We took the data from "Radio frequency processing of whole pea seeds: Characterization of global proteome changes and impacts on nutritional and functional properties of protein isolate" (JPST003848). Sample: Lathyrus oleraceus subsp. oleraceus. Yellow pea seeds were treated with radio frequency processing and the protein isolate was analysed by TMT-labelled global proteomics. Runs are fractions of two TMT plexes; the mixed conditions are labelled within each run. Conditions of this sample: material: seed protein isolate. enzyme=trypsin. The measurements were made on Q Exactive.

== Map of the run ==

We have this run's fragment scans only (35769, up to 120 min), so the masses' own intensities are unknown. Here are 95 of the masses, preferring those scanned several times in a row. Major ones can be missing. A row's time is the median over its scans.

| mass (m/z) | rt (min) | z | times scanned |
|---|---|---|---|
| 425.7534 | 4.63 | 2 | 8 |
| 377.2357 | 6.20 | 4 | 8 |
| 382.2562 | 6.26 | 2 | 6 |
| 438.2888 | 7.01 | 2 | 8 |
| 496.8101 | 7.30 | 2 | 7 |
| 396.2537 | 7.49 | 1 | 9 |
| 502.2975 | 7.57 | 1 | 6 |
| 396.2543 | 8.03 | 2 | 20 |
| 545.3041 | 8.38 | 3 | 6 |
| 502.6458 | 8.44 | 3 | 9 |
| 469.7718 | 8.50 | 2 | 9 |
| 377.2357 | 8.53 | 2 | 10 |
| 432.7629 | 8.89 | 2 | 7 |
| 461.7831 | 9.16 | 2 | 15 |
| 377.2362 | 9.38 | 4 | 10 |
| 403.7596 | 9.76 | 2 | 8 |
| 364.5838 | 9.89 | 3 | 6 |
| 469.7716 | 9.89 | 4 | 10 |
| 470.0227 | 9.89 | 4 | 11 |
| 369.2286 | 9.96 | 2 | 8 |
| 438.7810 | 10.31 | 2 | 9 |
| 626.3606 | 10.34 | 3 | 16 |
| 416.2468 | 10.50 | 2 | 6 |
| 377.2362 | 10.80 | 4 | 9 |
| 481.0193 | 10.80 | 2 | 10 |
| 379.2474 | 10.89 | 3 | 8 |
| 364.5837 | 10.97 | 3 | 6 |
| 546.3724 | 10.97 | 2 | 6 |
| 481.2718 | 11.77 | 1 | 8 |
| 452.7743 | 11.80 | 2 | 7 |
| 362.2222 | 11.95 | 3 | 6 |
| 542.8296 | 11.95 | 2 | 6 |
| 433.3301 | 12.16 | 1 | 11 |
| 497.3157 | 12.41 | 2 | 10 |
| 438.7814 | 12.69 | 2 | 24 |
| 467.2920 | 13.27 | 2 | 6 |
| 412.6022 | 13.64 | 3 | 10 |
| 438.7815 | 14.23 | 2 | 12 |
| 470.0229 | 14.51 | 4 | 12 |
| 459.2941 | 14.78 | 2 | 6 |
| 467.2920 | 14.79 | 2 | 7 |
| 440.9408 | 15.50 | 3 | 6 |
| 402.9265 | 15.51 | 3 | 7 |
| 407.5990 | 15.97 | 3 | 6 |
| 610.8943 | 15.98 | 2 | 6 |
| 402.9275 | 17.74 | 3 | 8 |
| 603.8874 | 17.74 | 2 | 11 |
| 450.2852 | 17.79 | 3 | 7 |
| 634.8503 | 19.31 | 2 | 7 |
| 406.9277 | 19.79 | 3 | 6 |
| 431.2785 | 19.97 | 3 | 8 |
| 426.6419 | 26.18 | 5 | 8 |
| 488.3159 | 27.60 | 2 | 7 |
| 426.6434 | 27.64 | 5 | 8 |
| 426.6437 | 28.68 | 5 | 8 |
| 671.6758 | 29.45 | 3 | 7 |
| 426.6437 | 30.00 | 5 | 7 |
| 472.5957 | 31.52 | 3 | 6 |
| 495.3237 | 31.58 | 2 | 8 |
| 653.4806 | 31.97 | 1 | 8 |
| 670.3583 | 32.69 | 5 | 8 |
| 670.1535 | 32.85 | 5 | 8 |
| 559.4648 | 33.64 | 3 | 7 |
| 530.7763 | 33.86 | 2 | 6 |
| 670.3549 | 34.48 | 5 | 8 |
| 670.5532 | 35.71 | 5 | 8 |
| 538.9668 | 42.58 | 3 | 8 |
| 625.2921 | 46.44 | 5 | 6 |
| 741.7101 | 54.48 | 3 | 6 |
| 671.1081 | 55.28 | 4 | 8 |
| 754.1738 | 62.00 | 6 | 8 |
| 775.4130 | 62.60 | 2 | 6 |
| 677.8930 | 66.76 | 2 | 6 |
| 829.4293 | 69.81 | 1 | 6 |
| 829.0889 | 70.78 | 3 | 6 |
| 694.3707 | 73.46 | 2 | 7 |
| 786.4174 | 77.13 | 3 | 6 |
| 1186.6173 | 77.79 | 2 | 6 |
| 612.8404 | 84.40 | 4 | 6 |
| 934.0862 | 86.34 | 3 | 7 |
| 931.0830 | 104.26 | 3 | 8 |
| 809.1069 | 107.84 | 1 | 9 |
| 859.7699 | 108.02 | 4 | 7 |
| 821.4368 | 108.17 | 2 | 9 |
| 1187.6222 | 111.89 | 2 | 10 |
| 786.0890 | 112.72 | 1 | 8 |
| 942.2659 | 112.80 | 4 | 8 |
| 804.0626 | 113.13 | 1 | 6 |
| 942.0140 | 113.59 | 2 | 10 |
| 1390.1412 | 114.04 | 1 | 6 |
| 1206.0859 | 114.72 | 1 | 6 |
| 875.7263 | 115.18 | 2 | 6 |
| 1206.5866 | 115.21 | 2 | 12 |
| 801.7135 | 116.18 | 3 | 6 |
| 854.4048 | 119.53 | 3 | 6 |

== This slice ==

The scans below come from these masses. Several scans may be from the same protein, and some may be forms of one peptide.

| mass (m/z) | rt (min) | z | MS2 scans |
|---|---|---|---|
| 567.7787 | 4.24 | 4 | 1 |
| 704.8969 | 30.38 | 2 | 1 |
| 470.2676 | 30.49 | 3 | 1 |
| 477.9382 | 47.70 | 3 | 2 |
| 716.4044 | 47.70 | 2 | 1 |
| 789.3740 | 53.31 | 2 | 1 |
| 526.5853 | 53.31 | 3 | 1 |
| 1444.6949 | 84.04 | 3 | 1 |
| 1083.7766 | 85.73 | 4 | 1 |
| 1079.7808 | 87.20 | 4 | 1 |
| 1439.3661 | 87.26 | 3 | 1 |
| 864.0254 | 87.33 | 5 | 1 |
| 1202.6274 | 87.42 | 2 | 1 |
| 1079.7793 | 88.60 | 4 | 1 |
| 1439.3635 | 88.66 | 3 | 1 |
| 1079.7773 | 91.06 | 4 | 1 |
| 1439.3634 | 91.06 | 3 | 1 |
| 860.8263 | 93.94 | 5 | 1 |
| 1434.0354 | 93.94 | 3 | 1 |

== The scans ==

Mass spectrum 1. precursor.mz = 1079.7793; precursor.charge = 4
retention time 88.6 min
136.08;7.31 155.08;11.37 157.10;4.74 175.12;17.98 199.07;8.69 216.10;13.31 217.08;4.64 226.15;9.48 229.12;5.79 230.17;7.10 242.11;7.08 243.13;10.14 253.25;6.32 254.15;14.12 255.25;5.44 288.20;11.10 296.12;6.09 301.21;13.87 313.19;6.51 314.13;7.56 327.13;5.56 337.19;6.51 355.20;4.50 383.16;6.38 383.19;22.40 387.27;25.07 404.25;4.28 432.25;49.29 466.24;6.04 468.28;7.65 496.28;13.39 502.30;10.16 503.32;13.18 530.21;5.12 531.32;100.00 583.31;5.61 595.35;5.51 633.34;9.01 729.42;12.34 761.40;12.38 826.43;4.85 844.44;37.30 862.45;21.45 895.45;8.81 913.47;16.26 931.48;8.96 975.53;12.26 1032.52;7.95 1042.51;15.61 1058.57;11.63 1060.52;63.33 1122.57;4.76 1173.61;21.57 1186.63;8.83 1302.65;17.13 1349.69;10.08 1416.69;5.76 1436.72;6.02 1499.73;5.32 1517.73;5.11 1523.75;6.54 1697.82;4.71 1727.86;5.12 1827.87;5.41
Best match: (tmt)-AMVPTDSEIENTNISPGVELVESSSSYQM(ox)LTQMDVLR, 0.99
Fragment annotation: imm. Y 136.08; internal PG 155.08; internal GV 157.10; y_1 175.12; internal TD-H2O 199.07; internal NT 216.10; internal TD 217.08; internal VE 229.12; tag ion 230.17; internal SPG 242.11; internal EI 243.13; internal PGV 254.15; y_2 288.20; internal PTD-H2O 296.12; b_1 301.21; internal PTD 314.13; internal ISPG 355.20; internal PGVE 383.19; y_3 387.27; a_2 404.25; b_2 432.25; internal PGVEL 496.28; y_4 502.30; a_3 503.32; internal PTDSE 530.21; b_3 531.32; internal PGVELV 595.35; y_5 633.34; b_5 729.42; y_6 761.40; b_6-H2O 826.43; b_6 844.44; y_7 862.45; b_7-H2O 913.47; b_7 931.48; y_8 975.53; a_8 1032.52; b_8-H2O 1042.51; y_9-CH4SO 1058.57; b_8 1060.52; y_9 1122.57; b_9 1173.61; y_10-CH4SO 1186.63; b_10 1302.65; y_11-CH4SO 1349.69; b_11 1416.69; y_12-CH4SO 1436.72; b_12-H2O 1499.73; b_12 1517.73; y_13-CH4SO 1523.75; y_15-CH4SO 1697.82

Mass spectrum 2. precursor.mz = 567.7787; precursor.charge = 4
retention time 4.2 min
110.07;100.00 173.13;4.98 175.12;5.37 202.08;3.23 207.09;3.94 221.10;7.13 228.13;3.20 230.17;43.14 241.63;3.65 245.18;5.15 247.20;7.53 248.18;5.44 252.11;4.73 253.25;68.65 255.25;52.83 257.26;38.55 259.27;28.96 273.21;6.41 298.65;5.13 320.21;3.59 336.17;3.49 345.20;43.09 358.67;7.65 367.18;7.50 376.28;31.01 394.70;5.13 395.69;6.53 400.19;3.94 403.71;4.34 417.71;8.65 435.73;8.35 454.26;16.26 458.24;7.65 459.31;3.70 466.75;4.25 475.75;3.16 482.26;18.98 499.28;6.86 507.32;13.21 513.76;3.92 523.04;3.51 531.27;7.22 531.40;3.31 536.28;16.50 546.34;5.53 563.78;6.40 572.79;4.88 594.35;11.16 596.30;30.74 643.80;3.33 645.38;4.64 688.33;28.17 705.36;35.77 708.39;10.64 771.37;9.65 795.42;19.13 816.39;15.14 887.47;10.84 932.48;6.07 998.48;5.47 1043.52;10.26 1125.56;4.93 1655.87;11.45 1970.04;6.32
Best match: (tmt)-DHNHTVQM(ox)QHSNSMK(tmt), 0.99
Fragment annotation: imm. H 110.07; internal SN 202.08; internal VQ 228.13; tag ion 230.17; b_2²⁺ 241.63; internal HN 252.11; b_3²⁺ 298.65; b_1 345.20; b_4-NH3²⁺ 358.67; b_4²⁺ 367.18; y_1 376.28; b_5²⁺ 417.71; a_2 454.26; b_6-H2O²⁺ 458.24; y_6²⁺ 466.75; b_2 482.26; y_2 507.32; b_7²⁺ 531.27; y_3 594.35; b_3 596.30; y_4 708.39; y_5 795.42; b_5-H2O 816.39; y_6 932.48; b_7-H2O 1043.52

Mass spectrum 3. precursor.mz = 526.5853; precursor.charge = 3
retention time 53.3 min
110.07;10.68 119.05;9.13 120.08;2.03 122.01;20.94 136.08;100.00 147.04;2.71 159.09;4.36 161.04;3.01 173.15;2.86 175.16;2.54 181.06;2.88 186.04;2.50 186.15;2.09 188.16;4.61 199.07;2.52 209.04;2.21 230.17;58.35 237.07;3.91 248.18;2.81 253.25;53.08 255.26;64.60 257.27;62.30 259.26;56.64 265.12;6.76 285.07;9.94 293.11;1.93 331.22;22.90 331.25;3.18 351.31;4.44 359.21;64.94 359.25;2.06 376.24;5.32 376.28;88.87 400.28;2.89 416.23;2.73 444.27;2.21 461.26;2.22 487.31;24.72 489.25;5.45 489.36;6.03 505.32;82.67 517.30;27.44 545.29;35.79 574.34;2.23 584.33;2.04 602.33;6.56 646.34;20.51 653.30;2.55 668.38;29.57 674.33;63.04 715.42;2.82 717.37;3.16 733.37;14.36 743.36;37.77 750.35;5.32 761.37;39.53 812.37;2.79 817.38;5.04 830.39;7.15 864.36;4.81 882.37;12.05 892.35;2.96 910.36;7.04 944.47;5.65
Best match: [+229.1629]-EWESC[+45.9877]YEK[+229.1629], 0.90
Fragment annotation: imm. Y 136.08; imm. W 159.09; tag ion 230.17; internal YE-CO 265.12; internal YE 293.11; a_1 331.22; b_1 359.21; y_1-NH3 359.25; y_1 376.28; y_2-H2O 487.31; y_2 505.32; a_2 517.30; b_2 545.29; a_3 646.34; y_3 668.38; b_3 674.33; a_4 733.37; b_4-H2O 743.36; b_4 761.37; y_4 817.38; a_5 882.37; b_5-H2O 892.35; b_5 910.36

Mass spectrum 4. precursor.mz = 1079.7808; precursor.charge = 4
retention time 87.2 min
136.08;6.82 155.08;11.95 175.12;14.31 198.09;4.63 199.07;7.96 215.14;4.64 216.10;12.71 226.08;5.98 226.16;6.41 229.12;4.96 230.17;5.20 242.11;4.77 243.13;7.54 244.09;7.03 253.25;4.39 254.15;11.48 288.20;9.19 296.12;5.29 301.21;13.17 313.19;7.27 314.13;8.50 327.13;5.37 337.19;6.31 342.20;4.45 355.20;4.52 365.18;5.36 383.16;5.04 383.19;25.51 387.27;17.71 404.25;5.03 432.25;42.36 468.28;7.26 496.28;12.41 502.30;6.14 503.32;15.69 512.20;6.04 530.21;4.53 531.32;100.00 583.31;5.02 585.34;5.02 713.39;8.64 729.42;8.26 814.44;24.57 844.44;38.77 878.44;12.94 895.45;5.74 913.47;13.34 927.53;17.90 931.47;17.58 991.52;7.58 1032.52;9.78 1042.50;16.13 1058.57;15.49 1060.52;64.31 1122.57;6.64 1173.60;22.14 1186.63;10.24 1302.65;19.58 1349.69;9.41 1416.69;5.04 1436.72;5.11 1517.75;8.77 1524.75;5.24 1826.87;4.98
Same precursor as scan 1. A modification may sit on another residue here, which would move the fragments between the two sites. The peaks in common include scan 1's b_10, b_11, b_12, y_1, y_2, y_3, y_4 and y_9.
Best match: (tmt)-AMVPTDSEIENTNISPGVELVESSSSYQMLTQM(ox)DVLR, 0.99
Fragment annotation: imm. Y 136.08; internal PG 155.08; y_1 175.12; internal NT-H2O 198.09; internal LT 215.14; internal NT 216.10; internal EN-H2O 226.08; internal VE 229.12; tag ion 230.17; internal SPG 242.11; internal EI 243.13; internal EN 244.09; internal PGV 254.15; y_2 288.20; internal PTD-H2O 296.12; b_1 301.21; internal PTD 314.13; internal VEL 342.20; internal ISPG 355.20; internal PGVE 383.19; y_3 387.27; a_2 404.25; b_2 432.25; internal PGVEL 496.28; y_4 502.30; a_3 503.32; internal PTDSE 530.21; b_3 531.32; y_5-CH4SO 585.34; y_6-CH4SO 713.39; b_5 729.42; y_7-CH4SO 814.44; b_6 844.44; y_7 878.44; b_7-H2O 913.47; y_8-CH4SO 927.53; b_7 931.47; y_8 991.52; a_8 1032.52; b_8-H2O 1042.50; y_9-CH4SO 1058.57; b_8 1060.52; y_9 1122.57; b_9 1173.60; y_10-CH4SO 1186.63; b_10 1302.65; y_11-CH4SO 1349.69; b_11 1416.69; y_12-CH4SO 1436.72; b_12 1517.75; y_16-CH4SO 1826.87

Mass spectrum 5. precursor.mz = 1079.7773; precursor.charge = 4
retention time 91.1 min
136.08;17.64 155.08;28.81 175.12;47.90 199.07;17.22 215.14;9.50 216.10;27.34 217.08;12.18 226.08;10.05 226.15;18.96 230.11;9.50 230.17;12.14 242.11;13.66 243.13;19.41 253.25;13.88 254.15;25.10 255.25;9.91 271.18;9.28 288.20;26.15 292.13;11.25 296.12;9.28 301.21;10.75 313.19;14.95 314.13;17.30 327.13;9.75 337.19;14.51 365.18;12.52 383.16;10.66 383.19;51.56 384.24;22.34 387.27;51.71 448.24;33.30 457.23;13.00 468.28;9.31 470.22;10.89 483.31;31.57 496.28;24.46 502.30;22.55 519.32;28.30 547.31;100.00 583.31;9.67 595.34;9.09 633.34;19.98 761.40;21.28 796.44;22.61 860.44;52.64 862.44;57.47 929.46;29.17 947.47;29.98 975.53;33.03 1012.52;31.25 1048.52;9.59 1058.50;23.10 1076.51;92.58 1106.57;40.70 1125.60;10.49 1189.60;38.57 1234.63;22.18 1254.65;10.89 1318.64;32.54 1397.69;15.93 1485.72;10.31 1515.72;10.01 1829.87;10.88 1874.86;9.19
Same precursor as scan 1, but 2 min later. A modification may sit on another residue here, which would move the fragments between the two sites. Shared peaks include scan 1's y_1, y_2, y_3, y_4, y_5, y_6, y_7 and y_8.
Best match: (tmt)-AM(ox)VPTDSEIENTNISPGVELVESSSSYQMLTQMDVLR, 0.99
Fragment annotation: imm. Y 136.08; internal PG 155.08; y_1 175.12; internal TD-H2O 199.07; internal LT 215.14; internal NT 216.10; internal TD 217.08; internal TQ 230.11; tag ion 230.17; internal SPG 242.11; internal EI 243.13; internal PGV 254.15; y_2-NH3 271.18; y_2 288.20; internal YQ 292.13; internal PTD-H2O 296.12; b_1 301.21; internal PTD 314.13; internal PGVE 383.19; b_2-CH4SO 384.24; y_3 387.27; b_2 448.24; b_3-CH4SO 483.31; internal PGVEL 496.28; y_4 502.30; a_3 519.32; b_3 547.31; internal PGVELV 595.34; y_5 633.34; y_6 761.40; b_6-CH4SO 796.44; b_6 860.44; y_7 862.44; b_7-H2O 929.46; b_7 947.47; y_8 975.53; b_8-CH4SO 1012.52; a_8 1048.52; b_8-H2O 1058.50; b_8 1076.51; y_9 1106.57; b_9-CH4SO 1125.60; b_9 1189.60; y_10 1234.63; b_10-CH4SO 1254.65; b_10 1318.64; y_11 1397.69; b_12-H2O 1515.72; b_15-H2O 1829.87; y_16 1874.86

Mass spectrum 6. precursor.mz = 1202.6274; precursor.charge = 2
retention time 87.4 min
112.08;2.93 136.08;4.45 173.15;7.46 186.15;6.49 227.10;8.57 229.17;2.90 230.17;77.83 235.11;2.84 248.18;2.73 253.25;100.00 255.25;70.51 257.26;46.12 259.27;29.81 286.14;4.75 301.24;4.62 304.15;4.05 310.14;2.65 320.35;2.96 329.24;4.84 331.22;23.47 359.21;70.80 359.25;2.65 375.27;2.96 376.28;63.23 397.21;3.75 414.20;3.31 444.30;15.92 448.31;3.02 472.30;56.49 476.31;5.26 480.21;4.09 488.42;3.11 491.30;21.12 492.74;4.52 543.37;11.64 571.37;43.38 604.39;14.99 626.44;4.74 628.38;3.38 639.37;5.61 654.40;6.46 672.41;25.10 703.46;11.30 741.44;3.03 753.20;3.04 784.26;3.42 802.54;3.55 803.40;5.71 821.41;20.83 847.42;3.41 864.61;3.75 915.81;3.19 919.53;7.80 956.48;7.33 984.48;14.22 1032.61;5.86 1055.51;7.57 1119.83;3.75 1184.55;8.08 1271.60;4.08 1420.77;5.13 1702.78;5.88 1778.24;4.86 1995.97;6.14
Best match: [+229.1629]-ELVTC[+45.9877]YAESTLSEVIDK[+229.1629], 0.90
Fragment annotation: imm. Y 136.08; tag ion 230.17; internal YA 235.11; a_1 331.22; b_1 359.21; y_1-NH3 359.25; y_1 376.28; a_2 444.30; b_2 472.30; y_2 491.30; a_3 543.37; b_3 571.37; y_3 604.39; b_4-H2O 654.40; b_4 672.41; y_4 703.46; b_5-H2O 803.40; b_5 821.41; y_6 919.53; a_6 956.48; b_6 984.48; y_7 1032.61; b_7 1055.51; b_8 1184.55; b_9 1271.60; y_11 1420.77

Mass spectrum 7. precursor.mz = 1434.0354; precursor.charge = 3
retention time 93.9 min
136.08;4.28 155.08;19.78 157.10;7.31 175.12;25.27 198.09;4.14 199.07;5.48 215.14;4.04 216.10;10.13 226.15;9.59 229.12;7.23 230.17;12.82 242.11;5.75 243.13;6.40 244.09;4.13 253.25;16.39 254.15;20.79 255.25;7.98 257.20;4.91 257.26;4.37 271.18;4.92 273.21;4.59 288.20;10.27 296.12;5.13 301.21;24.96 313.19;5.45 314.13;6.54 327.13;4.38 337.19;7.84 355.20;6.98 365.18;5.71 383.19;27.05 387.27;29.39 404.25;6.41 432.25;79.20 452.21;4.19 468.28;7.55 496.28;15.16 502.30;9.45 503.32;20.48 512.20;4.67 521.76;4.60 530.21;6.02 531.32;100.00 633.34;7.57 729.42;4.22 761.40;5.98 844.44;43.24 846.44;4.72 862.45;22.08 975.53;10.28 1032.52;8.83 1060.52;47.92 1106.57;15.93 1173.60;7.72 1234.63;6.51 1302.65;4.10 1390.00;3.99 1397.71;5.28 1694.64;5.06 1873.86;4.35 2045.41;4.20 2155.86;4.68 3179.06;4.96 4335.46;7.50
Compared with scan 5, this peptide measures about 16.00 Da lighter. The peaks in common include scan 5's y_3, y_4, y_5, y_6, y_7, y_8, y_9 and y_10. Moved by the same mass: that scan's b_2 to 432.25, b_3 to 531.32, b_6 to 844.44, b_8 to 1060.52, b_9 to 1173.60.
Best match: (tmt)-AMVPTDSEIENTNISPGVELVESSSSYQMLTQMDVLR, 0.99
Fragment annotation: imm. Y 136.08; internal PG 155.08; internal GV 157.10; y_1 175.12; internal NT-H2O 198.09; internal LT 215.14; internal NT 216.10; internal VE 229.12; tag ion 230.17; internal SPG 242.11; internal EI 243.13; internal EN 244.09; internal PGV 254.15; y_2-NH3 271.18; a_1 273.21; y_2 288.20; internal PTD-H2O 296.12; b_1 301.21; internal PTD 314.13; internal ISPG 355.20; internal PGVE 383.19; y_3 387.27; a_2 404.25; b_2 432.25; internal PGVEL 496.28; y_4 502.30; a_3 503.32; internal PTDSE 530.21; b_3 531.32; y_5 633.34; b_5 729.42; y_6 761.40; b_6 844.44; y_7 862.45; y_8 975.53; a_8 1032.52; b_8 1060.52; y_9 1106.57; b_9 1173.60; y_10 1234.63; b_10 1302.65

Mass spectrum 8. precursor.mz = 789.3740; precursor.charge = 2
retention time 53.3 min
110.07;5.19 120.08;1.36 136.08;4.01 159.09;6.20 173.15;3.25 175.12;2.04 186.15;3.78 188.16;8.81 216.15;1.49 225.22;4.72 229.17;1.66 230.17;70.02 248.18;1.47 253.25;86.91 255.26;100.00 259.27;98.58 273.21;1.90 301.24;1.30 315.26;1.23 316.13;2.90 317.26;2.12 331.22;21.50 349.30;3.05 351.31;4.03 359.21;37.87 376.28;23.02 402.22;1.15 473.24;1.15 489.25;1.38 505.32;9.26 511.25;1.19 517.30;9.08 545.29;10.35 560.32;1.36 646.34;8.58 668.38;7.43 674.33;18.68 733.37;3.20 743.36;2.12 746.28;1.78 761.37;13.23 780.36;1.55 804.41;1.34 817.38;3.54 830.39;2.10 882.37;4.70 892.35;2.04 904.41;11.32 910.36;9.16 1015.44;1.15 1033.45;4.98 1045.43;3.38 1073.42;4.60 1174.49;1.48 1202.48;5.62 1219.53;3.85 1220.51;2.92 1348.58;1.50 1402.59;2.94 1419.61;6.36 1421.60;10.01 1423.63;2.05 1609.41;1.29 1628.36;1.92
Same neutral mass as scan 3, at another charge and at about the same time. The peaks in common include scan 3's b_2, b_3, b_4, b_5, y_1, y_2, y_3 and y_4.
Best match: [+229.1629]-EWESC[+45.9877]YEK[+229.1629], 0.90
Fragment annotation: imm. Y 136.08; imm. W 159.09; tag ion 230.17; a_1 331.22; b_1 359.21; y_1 376.28; y_2 505.32; a_2 517.30; b_2 545.29; a_3 646.34; y_3 668.38; b_3 674.33; a_4 733.37; b_4-H2O 743.36; b_4 761.37; precursor-H2O²⁺ 780.36; y_4 817.38; a_5 882.37; b_5-H2O 892.35; y_5 904.41; b_5 910.36; y_6-H2O 1015.44; y_6 1033.45; a_6 1045.43; b_6 1073.42; y_7 1219.53

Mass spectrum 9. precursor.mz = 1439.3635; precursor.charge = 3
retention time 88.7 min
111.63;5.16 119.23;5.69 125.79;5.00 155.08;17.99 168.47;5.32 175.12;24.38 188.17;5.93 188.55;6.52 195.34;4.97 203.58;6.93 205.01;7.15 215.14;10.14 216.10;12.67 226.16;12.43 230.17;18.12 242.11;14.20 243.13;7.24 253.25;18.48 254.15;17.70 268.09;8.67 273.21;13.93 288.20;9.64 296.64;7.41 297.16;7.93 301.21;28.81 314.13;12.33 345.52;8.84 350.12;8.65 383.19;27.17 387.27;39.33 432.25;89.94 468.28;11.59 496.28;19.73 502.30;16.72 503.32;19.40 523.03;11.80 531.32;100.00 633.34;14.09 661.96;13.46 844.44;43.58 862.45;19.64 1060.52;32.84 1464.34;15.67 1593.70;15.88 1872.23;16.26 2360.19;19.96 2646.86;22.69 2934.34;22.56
Same neutral mass as scan 5, in a different charge state, but 2 min earlier. A modification may sit on another residue here, which would move the fragments between the two sites. Shared peaks include scan 5's b_1, y_1, y_2, y_3, y_4, y_5 and y_7.
Best match: (tmt)-AMVPTDSEIENTNISPGVELVESSSSYQM(ox)LTQMDVLR, 0.90
Fragment annotation: internal PG 155.08; y_1 175.12; internal LT 215.14; internal NT 216.10; tag ion 230.17; internal SPG 242.11; internal EI 243.13; internal PGV 254.15; a_1 273.21; y_2 288.20; b_1 301.21; internal PTD 314.13; internal PGVE 383.19; y_3 387.27; b_2 432.25; internal PGVEL 496.28; y_4 502.30; a_3 503.32; b_3 531.32; y_5 633.34; b_6 844.44; y_7 862.45; b_8 1060.52

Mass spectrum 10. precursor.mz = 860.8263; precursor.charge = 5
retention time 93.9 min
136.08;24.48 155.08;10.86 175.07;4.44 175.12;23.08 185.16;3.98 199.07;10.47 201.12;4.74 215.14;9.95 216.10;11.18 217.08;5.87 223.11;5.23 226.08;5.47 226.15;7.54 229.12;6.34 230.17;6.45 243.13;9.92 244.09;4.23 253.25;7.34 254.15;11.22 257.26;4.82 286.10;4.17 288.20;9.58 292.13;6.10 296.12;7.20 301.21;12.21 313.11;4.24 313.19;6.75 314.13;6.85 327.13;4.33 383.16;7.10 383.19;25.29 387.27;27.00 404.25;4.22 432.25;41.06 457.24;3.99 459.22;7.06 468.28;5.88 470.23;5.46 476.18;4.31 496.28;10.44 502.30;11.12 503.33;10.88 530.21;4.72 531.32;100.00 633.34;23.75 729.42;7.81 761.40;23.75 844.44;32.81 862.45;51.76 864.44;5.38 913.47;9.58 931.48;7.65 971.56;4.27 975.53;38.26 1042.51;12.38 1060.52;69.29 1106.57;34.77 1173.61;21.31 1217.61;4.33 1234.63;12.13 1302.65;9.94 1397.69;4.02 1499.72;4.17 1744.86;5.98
Same neutral mass as scan 7, at another charge and at about the same time. Recurring here: that scan's y_3, y_4, y_5, y_6, y_7, y_8, y_9 and y_10.
Best match: (tmt)-AMVPTDSEIENTNISPGVELVESSSSYQMLTQMDVLR, 0.99
Fragment annotation: imm. Y 136.08; internal PG 155.08; internal SS 175.07; y_1 175.12; internal TD-H2O 199.07; internal IS 201.12; internal LT 215.14; internal NT 216.10; internal TD 217.08; internal EN-H2O 226.08; internal VE 229.12; tag ion 230.17; internal EI 243.13; internal EN 244.09; internal PGV 254.15; y_2 288.20; internal YQ 292.13; internal PTD-H2O 296.12; b_1 301.21; internal PTD 314.13; internal PGVE 383.19; y_3 387.27; a_2 404.25; b_2 432.25; internal TQMD 476.18; internal PGVEL 496.28; y_4 502.30; a_3 503.33; internal PTDSE 530.21; b_3 531.32; y_5 633.34; b_5 729.42; y_6 761.40; b_6 844.44; y_7 862.45; b_7-H2O 913.47; b_7 931.48; y_8 975.53; b_8-H2O 1042.51; b_8 1060.52; y_9 1106.57; b_9 1173.61; y_10-NH3 1217.61; y_10 1234.63; b_10 1302.65; y_11 1397.69; y_27²⁺ 1499.72; b_14 1744.86

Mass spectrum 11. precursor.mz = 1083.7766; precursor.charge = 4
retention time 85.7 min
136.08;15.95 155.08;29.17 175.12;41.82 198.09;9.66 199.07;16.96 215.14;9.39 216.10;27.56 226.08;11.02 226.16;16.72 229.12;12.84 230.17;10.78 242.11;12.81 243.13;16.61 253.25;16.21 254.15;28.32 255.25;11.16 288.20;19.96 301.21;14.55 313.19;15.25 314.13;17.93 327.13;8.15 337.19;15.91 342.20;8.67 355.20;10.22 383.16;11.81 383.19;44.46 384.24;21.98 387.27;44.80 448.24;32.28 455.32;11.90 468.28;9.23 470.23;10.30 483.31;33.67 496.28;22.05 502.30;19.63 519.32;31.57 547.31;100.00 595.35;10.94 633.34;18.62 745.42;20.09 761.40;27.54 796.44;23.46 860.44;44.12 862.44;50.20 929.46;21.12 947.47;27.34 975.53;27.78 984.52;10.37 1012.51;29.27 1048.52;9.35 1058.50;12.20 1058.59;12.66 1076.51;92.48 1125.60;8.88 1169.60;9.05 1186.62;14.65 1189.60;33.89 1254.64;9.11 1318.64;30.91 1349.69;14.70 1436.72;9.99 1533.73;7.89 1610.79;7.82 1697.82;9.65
Against scan 4, the neutral mass is about 15.98 Da heavier. The peaks in common include scan 4's b_1, y_1, y_2, y_3 and y_4. Moved by the same mass: that scan's b_2 to 448.24, b_3 to 547.31, b_5 to 745.42, b_6 to 860.44, b_7 to 947.47.
Best match: (tmt)-AM(ox)VPTDSEIENTNISPGVELVESSSSYQM(ox)LTQMDVLR, 0.98
Fragment annotation: imm. Y 136.08; internal PG 155.08; y_1 175.12; internal NT-H2O 198.09; internal LT 215.14; internal NT 216.10; internal VE 229.12; tag ion 230.17; internal SPG 242.11; internal EI 243.13; internal PGV 254.15; y_2 288.20; b_1 301.21; internal PTD 314.13; internal VEL 342.20; internal ISPG 355.20; internal PGVE 383.19; b_2-CH4SO 384.24; y_3 387.27; b_2 448.24; b_3-CH4SO 483.31; internal PGVEL 496.28; y_4 502.30; a_3 519.32; b_3 547.31; internal PGVELV 595.35; y_5 633.34; b_5 745.42; y_6 761.40; b_6-CH4SO 796.44; b_6 860.44; y_7 862.44; b_7-H2O 929.46; b_7 947.47; y_8 975.53; b_8-CH4SO 1012.51; a_8 1048.52; b_8-H2O 1058.50; b_8 1076.51; b_9-CH4SO 1125.60; y_10-CH4SO 1186.62; b_9 1189.60; b_10-CH4SO 1254.64; b_10 1318.64; y_11-CH4SO 1349.69; y_12-CH4SO 1436.72; b_12 1533.73; y_14-CH4SO 1610.79; y_15-CH4SO 1697.82

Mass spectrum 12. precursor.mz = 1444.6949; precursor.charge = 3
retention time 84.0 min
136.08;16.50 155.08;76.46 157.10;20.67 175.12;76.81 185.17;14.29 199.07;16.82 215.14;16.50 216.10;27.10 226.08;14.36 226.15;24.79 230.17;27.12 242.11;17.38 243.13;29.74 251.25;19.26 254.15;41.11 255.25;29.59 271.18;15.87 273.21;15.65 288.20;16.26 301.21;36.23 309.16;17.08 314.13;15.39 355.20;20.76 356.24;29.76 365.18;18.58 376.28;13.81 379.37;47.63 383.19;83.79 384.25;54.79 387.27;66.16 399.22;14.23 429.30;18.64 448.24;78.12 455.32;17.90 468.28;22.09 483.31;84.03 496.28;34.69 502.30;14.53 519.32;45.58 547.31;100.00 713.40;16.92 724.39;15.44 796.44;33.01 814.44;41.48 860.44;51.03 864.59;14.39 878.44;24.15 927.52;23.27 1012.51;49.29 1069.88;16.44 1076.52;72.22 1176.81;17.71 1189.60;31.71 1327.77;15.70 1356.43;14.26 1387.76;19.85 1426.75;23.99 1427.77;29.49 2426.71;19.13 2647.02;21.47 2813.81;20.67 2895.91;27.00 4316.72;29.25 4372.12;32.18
The same neutral mass as scan 11, at another charge, but 2 min earlier. A modification may sit on another residue here, which would move the fragments between the two sites. Recurring here: that scan's b_3, b_6, b_8, b_9, y_1, y_2, y_3 and y_4.
Best match: (tmt)-AM(ox)VPTDSEIENTNISPGVELVESSSSYQMLTQM(ox)DVLR, 0.85 / (tmt)-AM(ox)VPTDSEIENTNISPGVELVESSSSYQM(ox)LTQMDVLR, 0.05
Fragment annotation (best match): imm. Y 136.08; y_1 175.12; tag ion 230.17; internal SPG 242.11; internal PGV 254.15; y_2-NH3 271.18; a_1 273.21; y_2 288.20; b_1 301.21; internal PTD 314.13; internal ISPG 355.20; internal PGVE 383.19; b_2-CH4SO 384.25; y_3 387.27; internal GVEL 399.22; b_2 448.24; b_3-CH4SO 483.31; internal PGVEL 496.28; y_4 502.30; a_3 519.32; b_3 547.31; y_6-CH4SO 713.40; b_6-CH4SO 796.44; y_7-CH4SO 814.44; b_6 860.44; y_7 878.44; y_8-CH4SO 927.52; b_8-CH4SO 1012.51; b_8 1076.52; b_9 1189.60

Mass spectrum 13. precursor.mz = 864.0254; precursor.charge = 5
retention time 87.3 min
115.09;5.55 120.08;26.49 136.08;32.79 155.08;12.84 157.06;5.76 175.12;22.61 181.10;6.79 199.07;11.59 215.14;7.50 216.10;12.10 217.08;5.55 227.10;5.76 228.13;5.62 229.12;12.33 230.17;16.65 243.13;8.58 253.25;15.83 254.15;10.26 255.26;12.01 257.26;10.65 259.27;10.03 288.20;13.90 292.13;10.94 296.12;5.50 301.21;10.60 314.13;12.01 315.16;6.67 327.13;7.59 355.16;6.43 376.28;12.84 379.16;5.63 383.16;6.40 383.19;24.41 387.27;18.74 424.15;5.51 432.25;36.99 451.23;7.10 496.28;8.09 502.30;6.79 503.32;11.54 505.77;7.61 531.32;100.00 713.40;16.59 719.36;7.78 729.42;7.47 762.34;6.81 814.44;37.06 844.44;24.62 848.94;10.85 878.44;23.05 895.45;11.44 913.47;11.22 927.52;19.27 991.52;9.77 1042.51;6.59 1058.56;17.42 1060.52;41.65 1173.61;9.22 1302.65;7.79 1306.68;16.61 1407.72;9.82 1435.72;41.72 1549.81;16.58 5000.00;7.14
Same neutral mass as scan 1, at another charge. A modification may sit on another residue here, which would move the fragments between the two sites. Recurring here: scan 1's b_6, b_8, b_9, b_10, y_1, y_2, y_3 and y_4.
Best match: (tmt)-AMVPTDSEIENTNISPGVELVESSSSYQMLTQM(ox)DVLR, 0.90
Fragment annotation: imm. Y 136.08; internal PG 155.08; y_1 175.12; internal TD-H2O 199.07; internal LT 215.14; internal NT 216.10; internal TD 217.08; internal NI 228.13; internal VE 229.12; tag ion 230.17; internal EI 243.13; internal PGV 254.15; y_2 288.20; internal YQ 292.13; internal PTD-H2O 296.12; b_1 301.21; internal PTD 314.13; internal NIS 315.16; internal SYQ 379.16; internal PGVE 383.19; y_3 387.27; b_2 432.25; internal PGVEL 496.28; y_4 502.30; a_3 503.32; b_3 531.32; y_6-CH4SO 713.40; b_5 729.42; y_7-CH4SO 814.44; b_6 844.44; y_7 878.44; b_7-H2O 913.47; y_8-CH4SO 927.52; y_8 991.52; b_8-H2O 1042.51; y_9-CH4SO 1058.56; b_8 1060.52; b_9 1173.61; b_10 1302.65

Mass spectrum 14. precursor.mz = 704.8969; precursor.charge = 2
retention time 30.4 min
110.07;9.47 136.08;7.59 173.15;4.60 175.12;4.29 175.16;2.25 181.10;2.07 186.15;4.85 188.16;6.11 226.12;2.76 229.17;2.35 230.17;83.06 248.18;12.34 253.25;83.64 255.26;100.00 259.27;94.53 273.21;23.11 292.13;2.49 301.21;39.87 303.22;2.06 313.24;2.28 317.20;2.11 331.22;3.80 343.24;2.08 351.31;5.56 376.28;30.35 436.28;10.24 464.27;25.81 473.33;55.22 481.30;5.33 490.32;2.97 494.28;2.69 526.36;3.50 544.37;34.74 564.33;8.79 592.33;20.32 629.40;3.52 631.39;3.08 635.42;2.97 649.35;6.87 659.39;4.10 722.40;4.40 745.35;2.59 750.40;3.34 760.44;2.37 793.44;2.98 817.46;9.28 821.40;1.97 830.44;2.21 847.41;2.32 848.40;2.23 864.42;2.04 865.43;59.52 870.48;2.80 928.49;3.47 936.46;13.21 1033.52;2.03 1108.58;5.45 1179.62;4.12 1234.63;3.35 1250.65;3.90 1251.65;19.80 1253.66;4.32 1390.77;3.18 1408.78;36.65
Best match: (tmt)-AYQGTDAPK(tmt), 0.99
Fragment annotation: imm. Y 136.08; tag ion 230.17; a_1 273.21; internal YQ 292.13; b_1 301.21; y_1 376.28; a_2 436.28; b_2 464.27; y_2 473.33; y_3-H2O 526.36; y_3 544.37; a_3 564.33; b_3 592.33; b_4 649.35; y_4 659.39; a_5 722.40; b_5 750.40; y_5 760.44; y_6 817.46; b_6-H2O 847.41; b_6-NH3 848.40; b_6 865.43; y_7-NH3 928.49; b_7 936.46; b_8 1033.52; y_8 1108.58; precursor 1408.78

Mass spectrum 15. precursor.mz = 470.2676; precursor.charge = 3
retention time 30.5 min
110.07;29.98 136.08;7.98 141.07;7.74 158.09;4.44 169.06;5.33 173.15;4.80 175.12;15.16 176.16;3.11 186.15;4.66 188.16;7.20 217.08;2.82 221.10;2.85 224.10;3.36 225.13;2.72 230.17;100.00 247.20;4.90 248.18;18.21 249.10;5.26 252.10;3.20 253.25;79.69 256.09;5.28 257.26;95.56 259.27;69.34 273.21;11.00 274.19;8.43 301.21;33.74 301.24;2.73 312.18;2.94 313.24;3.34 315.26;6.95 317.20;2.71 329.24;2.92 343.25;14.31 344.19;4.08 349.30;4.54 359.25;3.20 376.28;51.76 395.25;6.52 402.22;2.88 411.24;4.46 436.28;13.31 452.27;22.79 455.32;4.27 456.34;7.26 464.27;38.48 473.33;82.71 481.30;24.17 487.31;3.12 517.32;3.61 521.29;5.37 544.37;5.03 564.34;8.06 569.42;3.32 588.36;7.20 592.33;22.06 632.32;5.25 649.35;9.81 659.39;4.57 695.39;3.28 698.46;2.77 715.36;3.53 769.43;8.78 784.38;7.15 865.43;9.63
The same neutral mass as scan 14, in a different charge state and at about the same time. The peaks in common include that scan's b_2, b_3, b_4, b_6, y_1, y_2, y_3 and y_4.
Best match: (tmt)-AYQGTDAPK(tmt), 0.99
Fragment annotation: imm. Y 136.08; tag ion 230.17; a_1 273.21; b_1 301.21; y_1-NH3 359.25; y_1 376.28; a_2 436.28; y_2-H2O 455.32; b_2 464.27; y_2 473.33; y_3 544.37; a_3 564.34; b_3 592.33; b_4-NH3 632.32; b_4 649.35; y_4 659.39; b_6 865.43

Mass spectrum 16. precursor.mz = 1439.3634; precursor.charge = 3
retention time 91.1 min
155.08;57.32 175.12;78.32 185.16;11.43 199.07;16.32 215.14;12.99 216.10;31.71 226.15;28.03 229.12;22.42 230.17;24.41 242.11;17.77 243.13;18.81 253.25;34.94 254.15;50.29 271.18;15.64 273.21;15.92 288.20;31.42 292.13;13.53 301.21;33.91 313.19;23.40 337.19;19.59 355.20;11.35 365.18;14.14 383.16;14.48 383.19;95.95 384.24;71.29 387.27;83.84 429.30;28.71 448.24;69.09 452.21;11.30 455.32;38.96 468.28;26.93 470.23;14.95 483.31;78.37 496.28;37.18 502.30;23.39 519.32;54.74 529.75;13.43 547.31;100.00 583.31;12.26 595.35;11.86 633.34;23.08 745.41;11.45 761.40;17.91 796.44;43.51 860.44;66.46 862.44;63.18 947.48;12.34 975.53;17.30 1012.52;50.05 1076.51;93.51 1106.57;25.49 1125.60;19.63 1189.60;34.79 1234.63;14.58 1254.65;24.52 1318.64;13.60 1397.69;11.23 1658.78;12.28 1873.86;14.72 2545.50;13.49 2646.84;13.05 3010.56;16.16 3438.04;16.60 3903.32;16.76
Same precursor as scan 9, but 2 min later. A modification may sit on another residue here, which would move the fragments between the two sites. The peaks in common include that scan's b_1, y_1, y_2, y_3, y_4, y_5 and y_7.
Best match: (tmt)-AM(ox)VPTDSEIENTNISPGVELVESSSSYQMLTQMDVLR, 0.99
Fragment annotation: internal PG 155.08; y_1 175.12; internal LT 215.14; internal NT 216.10; internal VE 229.12; tag ion 230.17; internal SPG 242.11; internal EI 243.13; internal PGV 254.15; y_2-NH3 271.18; a_1 273.21; y_2 288.20; internal YQ 292.13; b_1 301.21; internal ISPG 355.20; internal PGVE 383.19; b_2-CH4SO 384.24; y_3 387.27; b_2 448.24; b_3-CH4SO 483.31; internal PGVEL 496.28; y_4 502.30; a_3 519.32; b_3 547.31; internal PGVELV 595.35; y_5 633.34; b_5 745.41; y_6 761.40; b_6-CH4SO 796.44; b_6 860.44; y_7 862.44; b_7 947.48; y_8 975.53; b_8-CH4SO 1012.52; b_8 1076.51; y_9 1106.57; b_9-CH4SO 1125.60; b_9 1189.60; y_10 1234.63; b_10-CH4SO 1254.65; b_10 1318.64; y_11 1397.69; y_14 1658.78

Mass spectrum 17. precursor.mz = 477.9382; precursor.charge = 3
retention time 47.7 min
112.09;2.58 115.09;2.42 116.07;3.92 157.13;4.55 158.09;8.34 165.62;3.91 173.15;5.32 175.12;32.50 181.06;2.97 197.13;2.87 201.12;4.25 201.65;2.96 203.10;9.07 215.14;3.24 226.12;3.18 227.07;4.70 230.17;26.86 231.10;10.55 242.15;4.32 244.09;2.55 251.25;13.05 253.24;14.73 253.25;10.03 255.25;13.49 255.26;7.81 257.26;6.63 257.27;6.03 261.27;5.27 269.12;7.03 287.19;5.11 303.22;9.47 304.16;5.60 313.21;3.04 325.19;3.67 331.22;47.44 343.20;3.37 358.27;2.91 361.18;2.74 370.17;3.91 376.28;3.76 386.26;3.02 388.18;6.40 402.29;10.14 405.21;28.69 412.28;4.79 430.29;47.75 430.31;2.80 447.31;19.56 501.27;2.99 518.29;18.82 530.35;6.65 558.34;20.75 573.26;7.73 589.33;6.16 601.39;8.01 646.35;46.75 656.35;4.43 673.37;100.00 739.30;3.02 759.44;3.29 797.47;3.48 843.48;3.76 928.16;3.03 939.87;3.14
Best match: (tmt)-TVQDLGAITER, 0.99
Fragment annotation: imm. R-NH3 112.09; y_1-NH3 158.09; y_1 175.12; internal IT-H2O 197.13; internal TE-CO 203.10; internal IT 215.14; tag ion 230.17; internal TE 231.10; internal LGA 242.15; internal QD 244.09; a_1 303.22; y_2 304.16; b_1 331.22; internal GAIT 343.20; y_3-NH3 388.18; a_2 402.29; y_3 405.21; b_2-H2O 412.28; b_2 430.29; y_4-NH3 501.27; y_4 518.29; a_3 530.35; b_3 558.34; y_5 589.33; y_6 646.35; b_4-NH3 656.35; b_4 673.37; y_7 759.44; b_6 843.48

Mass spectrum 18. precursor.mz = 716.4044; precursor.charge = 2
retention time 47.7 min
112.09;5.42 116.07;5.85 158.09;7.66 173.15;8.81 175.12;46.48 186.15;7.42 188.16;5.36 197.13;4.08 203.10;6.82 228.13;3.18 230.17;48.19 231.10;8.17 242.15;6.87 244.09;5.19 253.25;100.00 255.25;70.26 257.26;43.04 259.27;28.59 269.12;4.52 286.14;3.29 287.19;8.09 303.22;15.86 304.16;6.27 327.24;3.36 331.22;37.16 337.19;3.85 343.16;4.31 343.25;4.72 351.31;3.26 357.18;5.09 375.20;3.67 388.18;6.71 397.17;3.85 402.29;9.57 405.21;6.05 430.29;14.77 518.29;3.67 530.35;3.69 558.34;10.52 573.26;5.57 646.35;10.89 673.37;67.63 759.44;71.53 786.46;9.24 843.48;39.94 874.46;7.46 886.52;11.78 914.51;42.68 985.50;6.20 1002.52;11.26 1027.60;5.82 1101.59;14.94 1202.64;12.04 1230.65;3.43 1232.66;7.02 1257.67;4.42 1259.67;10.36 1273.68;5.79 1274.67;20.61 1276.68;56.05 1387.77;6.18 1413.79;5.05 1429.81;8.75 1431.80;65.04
The same neutral mass as scan 17, in a different charge state and at about the same time. Shared peaks include that scan's b_4, b_6, y_1, y_2, y_3, y_4, y_6 and y_7.
Best match: (tmt)-TVQDLGAITER, 0.99
Fragment annotation: imm. R-NH3 112.09; y_1-NH3 158.09; y_1 175.12; internal TE-CO 203.10; internal VQ 228.13; tag ion 230.17; internal TE 231.10; internal LGA 242.15; internal QD 244.09; internal DLG 286.14; a_1 303.22; y_2 304.16; b_1 331.22; internal VQD 343.16; internal QDL 357.18; y_3-NH3 388.18; a_2 402.29; y_3 405.21; b_2 430.29; y_4 518.29; a_3 530.35; b_3 558.34; y_6 646.35; b_4 673.37; y_7 759.44; b_5 786.46; b_6 843.48; y_8 874.46; a_7 886.52; b_7 914.51; y_9-NH3 985.50; y_9 1002.52; b_8 1027.60; y_10 1101.59; precursor 1431.80

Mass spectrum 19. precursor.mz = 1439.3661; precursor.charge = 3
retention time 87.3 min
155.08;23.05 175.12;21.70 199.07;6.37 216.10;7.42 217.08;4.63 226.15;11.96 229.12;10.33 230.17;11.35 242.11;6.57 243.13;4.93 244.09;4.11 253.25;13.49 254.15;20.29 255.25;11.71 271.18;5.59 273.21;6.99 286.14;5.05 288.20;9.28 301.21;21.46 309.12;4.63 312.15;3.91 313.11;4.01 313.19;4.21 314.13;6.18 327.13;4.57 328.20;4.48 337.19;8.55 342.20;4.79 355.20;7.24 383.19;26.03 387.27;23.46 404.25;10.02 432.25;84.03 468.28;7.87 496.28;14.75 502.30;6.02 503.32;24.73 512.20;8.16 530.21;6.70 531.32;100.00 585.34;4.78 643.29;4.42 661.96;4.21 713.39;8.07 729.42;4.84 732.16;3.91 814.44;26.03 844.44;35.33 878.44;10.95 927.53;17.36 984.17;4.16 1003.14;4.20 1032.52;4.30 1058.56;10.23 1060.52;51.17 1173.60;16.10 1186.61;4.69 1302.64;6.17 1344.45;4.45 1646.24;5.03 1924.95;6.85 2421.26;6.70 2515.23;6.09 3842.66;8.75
The same neutral mass as scan 5, in a different charge state, but 4 min earlier. A modification may sit on another residue here, which would move the fragments between the two sites. Shared peaks include that scan's b_1, y_1, y_2, y_3 and y_4.
Best match: (tmt)-AMVPTDSEIENTNISPGVELVESSSSYQMLTQM(ox)DVLR, 0.85
Fragment annotation: internal PG 155.08; y_1 175.12; internal TD-H2O 199.07; internal NT 216.10; internal TD 217.08; tag ion 230.17; internal SPG 242.11; internal EI 243.13; internal EN 244.09; internal PGV 254.15; y_2-NH3 271.18; a_1 273.21; internal GVE 286.14; y_2 288.20; b_1 301.21; internal PTD 314.13; internal VEL 342.20; internal ISPG 355.20; internal PGVE 383.19; y_3 387.27; a_2 404.25; b_2 432.25; internal PGVEL 496.28; y_4 502.30; a_3 503.32; internal PTDSE 530.21; b_3 531.32; y_5-CH4SO 585.34; internal PTDSEI 643.29; y_6-CH4SO 713.39; b_5 729.42; y_7-CH4SO 814.44; b_6 844.44; y_7 878.44; y_8-CH4SO 927.53; a_8 1032.52; y_9-CH4SO 1058.56; b_8 1060.52; b_9 1173.60; b_10 1302.64

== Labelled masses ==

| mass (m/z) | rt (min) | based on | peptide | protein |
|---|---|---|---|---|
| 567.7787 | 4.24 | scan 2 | (tmt)-DHNHTVQM(ox)QHSNSMK(tmt) | CBS domain-containing protein (A0A9D4X4N2) |
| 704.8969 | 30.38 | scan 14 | (tmt)-AYQGTDAPK(tmt) | Gamma-interferon-inducible lysosomal thiol reductase (A0A9D4WSX6) |
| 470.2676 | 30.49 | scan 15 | (tmt)-AYQGTDAPK(tmt) | Gamma-interferon-inducible lysosomal thiol reductase (A0A9D4WSX6) |
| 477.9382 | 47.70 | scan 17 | (tmt)-TVQDLGAITER | CBS domain-containing protein (A0A9D4X4N2) |
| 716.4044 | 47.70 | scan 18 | (tmt)-TVQDLGAITER | CBS domain-containing protein (A0A9D4X4N2) |
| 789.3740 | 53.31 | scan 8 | [+229.1629]-EWESC[+45.9877]YEK[+229.1629] | Gamma-interferon-inducible lysosomal thiol reductase (A0A9D4WSX6) |
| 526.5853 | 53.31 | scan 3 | [+229.1629]-EWESC[+45.9877]YEK[+229.1629] | Gamma-interferon-inducible lysosomal thiol reductase (A0A9D4WSX6) |
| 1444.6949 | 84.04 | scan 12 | (tmt)-AM(ox)VPTDSEIENTNISPGVELVESSSSYQMLTQM(ox)DVLR (site uncertain) | CBS domain-containing protein (A0A9D4X4N2) |
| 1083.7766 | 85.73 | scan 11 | (tmt)-AM(ox)VPTDSEIENTNISPGVELVESSSSYQM(ox)LTQMDVLR | CBS domain-containing protein (A0A9D4X4N2) |
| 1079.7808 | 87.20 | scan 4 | (tmt)-AMVPTDSEIENTNISPGVELVESSSSYQMLTQM(ox)DVLR | CBS domain-containing protein (A0A9D4X4N2) |
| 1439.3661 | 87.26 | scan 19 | (tmt)-AMVPTDSEIENTNISPGVELVESSSSYQMLTQM(ox)DVLR | CBS domain-containing protein (A0A9D4X4N2) |
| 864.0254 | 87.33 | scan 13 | (tmt)-AMVPTDSEIENTNISPGVELVESSSSYQMLTQM(ox)DVLR | CBS domain-containing protein (A0A9D4X4N2) |
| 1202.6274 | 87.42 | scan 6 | [+229.1629]-ELVTC[+45.9877]YAESTLSEVIDK[+229.1629] | CBS domain-containing protein (A0A9D4X4N2) |
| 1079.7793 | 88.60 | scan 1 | (tmt)-AMVPTDSEIENTNISPGVELVESSSSYQM(ox)LTQMDVLR | CBS domain-containing protein (A0A9D4X4N2) |
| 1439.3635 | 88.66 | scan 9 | (tmt)-AMVPTDSEIENTNISPGVELVESSSSYQM(ox)LTQMDVLR | CBS domain-containing protein (A0A9D4X4N2) |
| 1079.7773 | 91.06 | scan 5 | (tmt)-AM(ox)VPTDSEIENTNISPGVELVESSSSYQMLTQMDVLR | CBS domain-containing protein (A0A9D4X4N2) |
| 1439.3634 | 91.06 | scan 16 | (tmt)-AM(ox)VPTDSEIENTNISPGVELVESSSSYQMLTQMDVLR | CBS domain-containing protein (A0A9D4X4N2) |
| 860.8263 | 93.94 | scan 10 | (tmt)-AMVPTDSEIENTNISPGVELVESSSSYQMLTQMDVLR | CBS domain-containing protein (A0A9D4X4N2) |
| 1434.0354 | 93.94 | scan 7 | (tmt)-AMVPTDSEIENTNISPGVELVESSSSYQMLTQMDVLR | CBS domain-containing protein (A0A9D4X4N2) |

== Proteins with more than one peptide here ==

- Scans 1, 2, 4, 5, 6, 7, 9, 10, 11, 12, 13, 16, 17, 18 and 19: 4 peptides of CBS domain-containing protein (KIW84_058323, A0A9D4X4N2). These scans cover residues 7-21, 165-201, 218-228 and 330-346 of its 387 residues.
- Scans 3, 8, 14 and 15: 2 peptides of Gamma-interferon-inducible lysosomal thiol reductase (KIW84_054389, A0A9D4WSX6). These scans cover residues 128-135 and 197-205 of its 257 residues.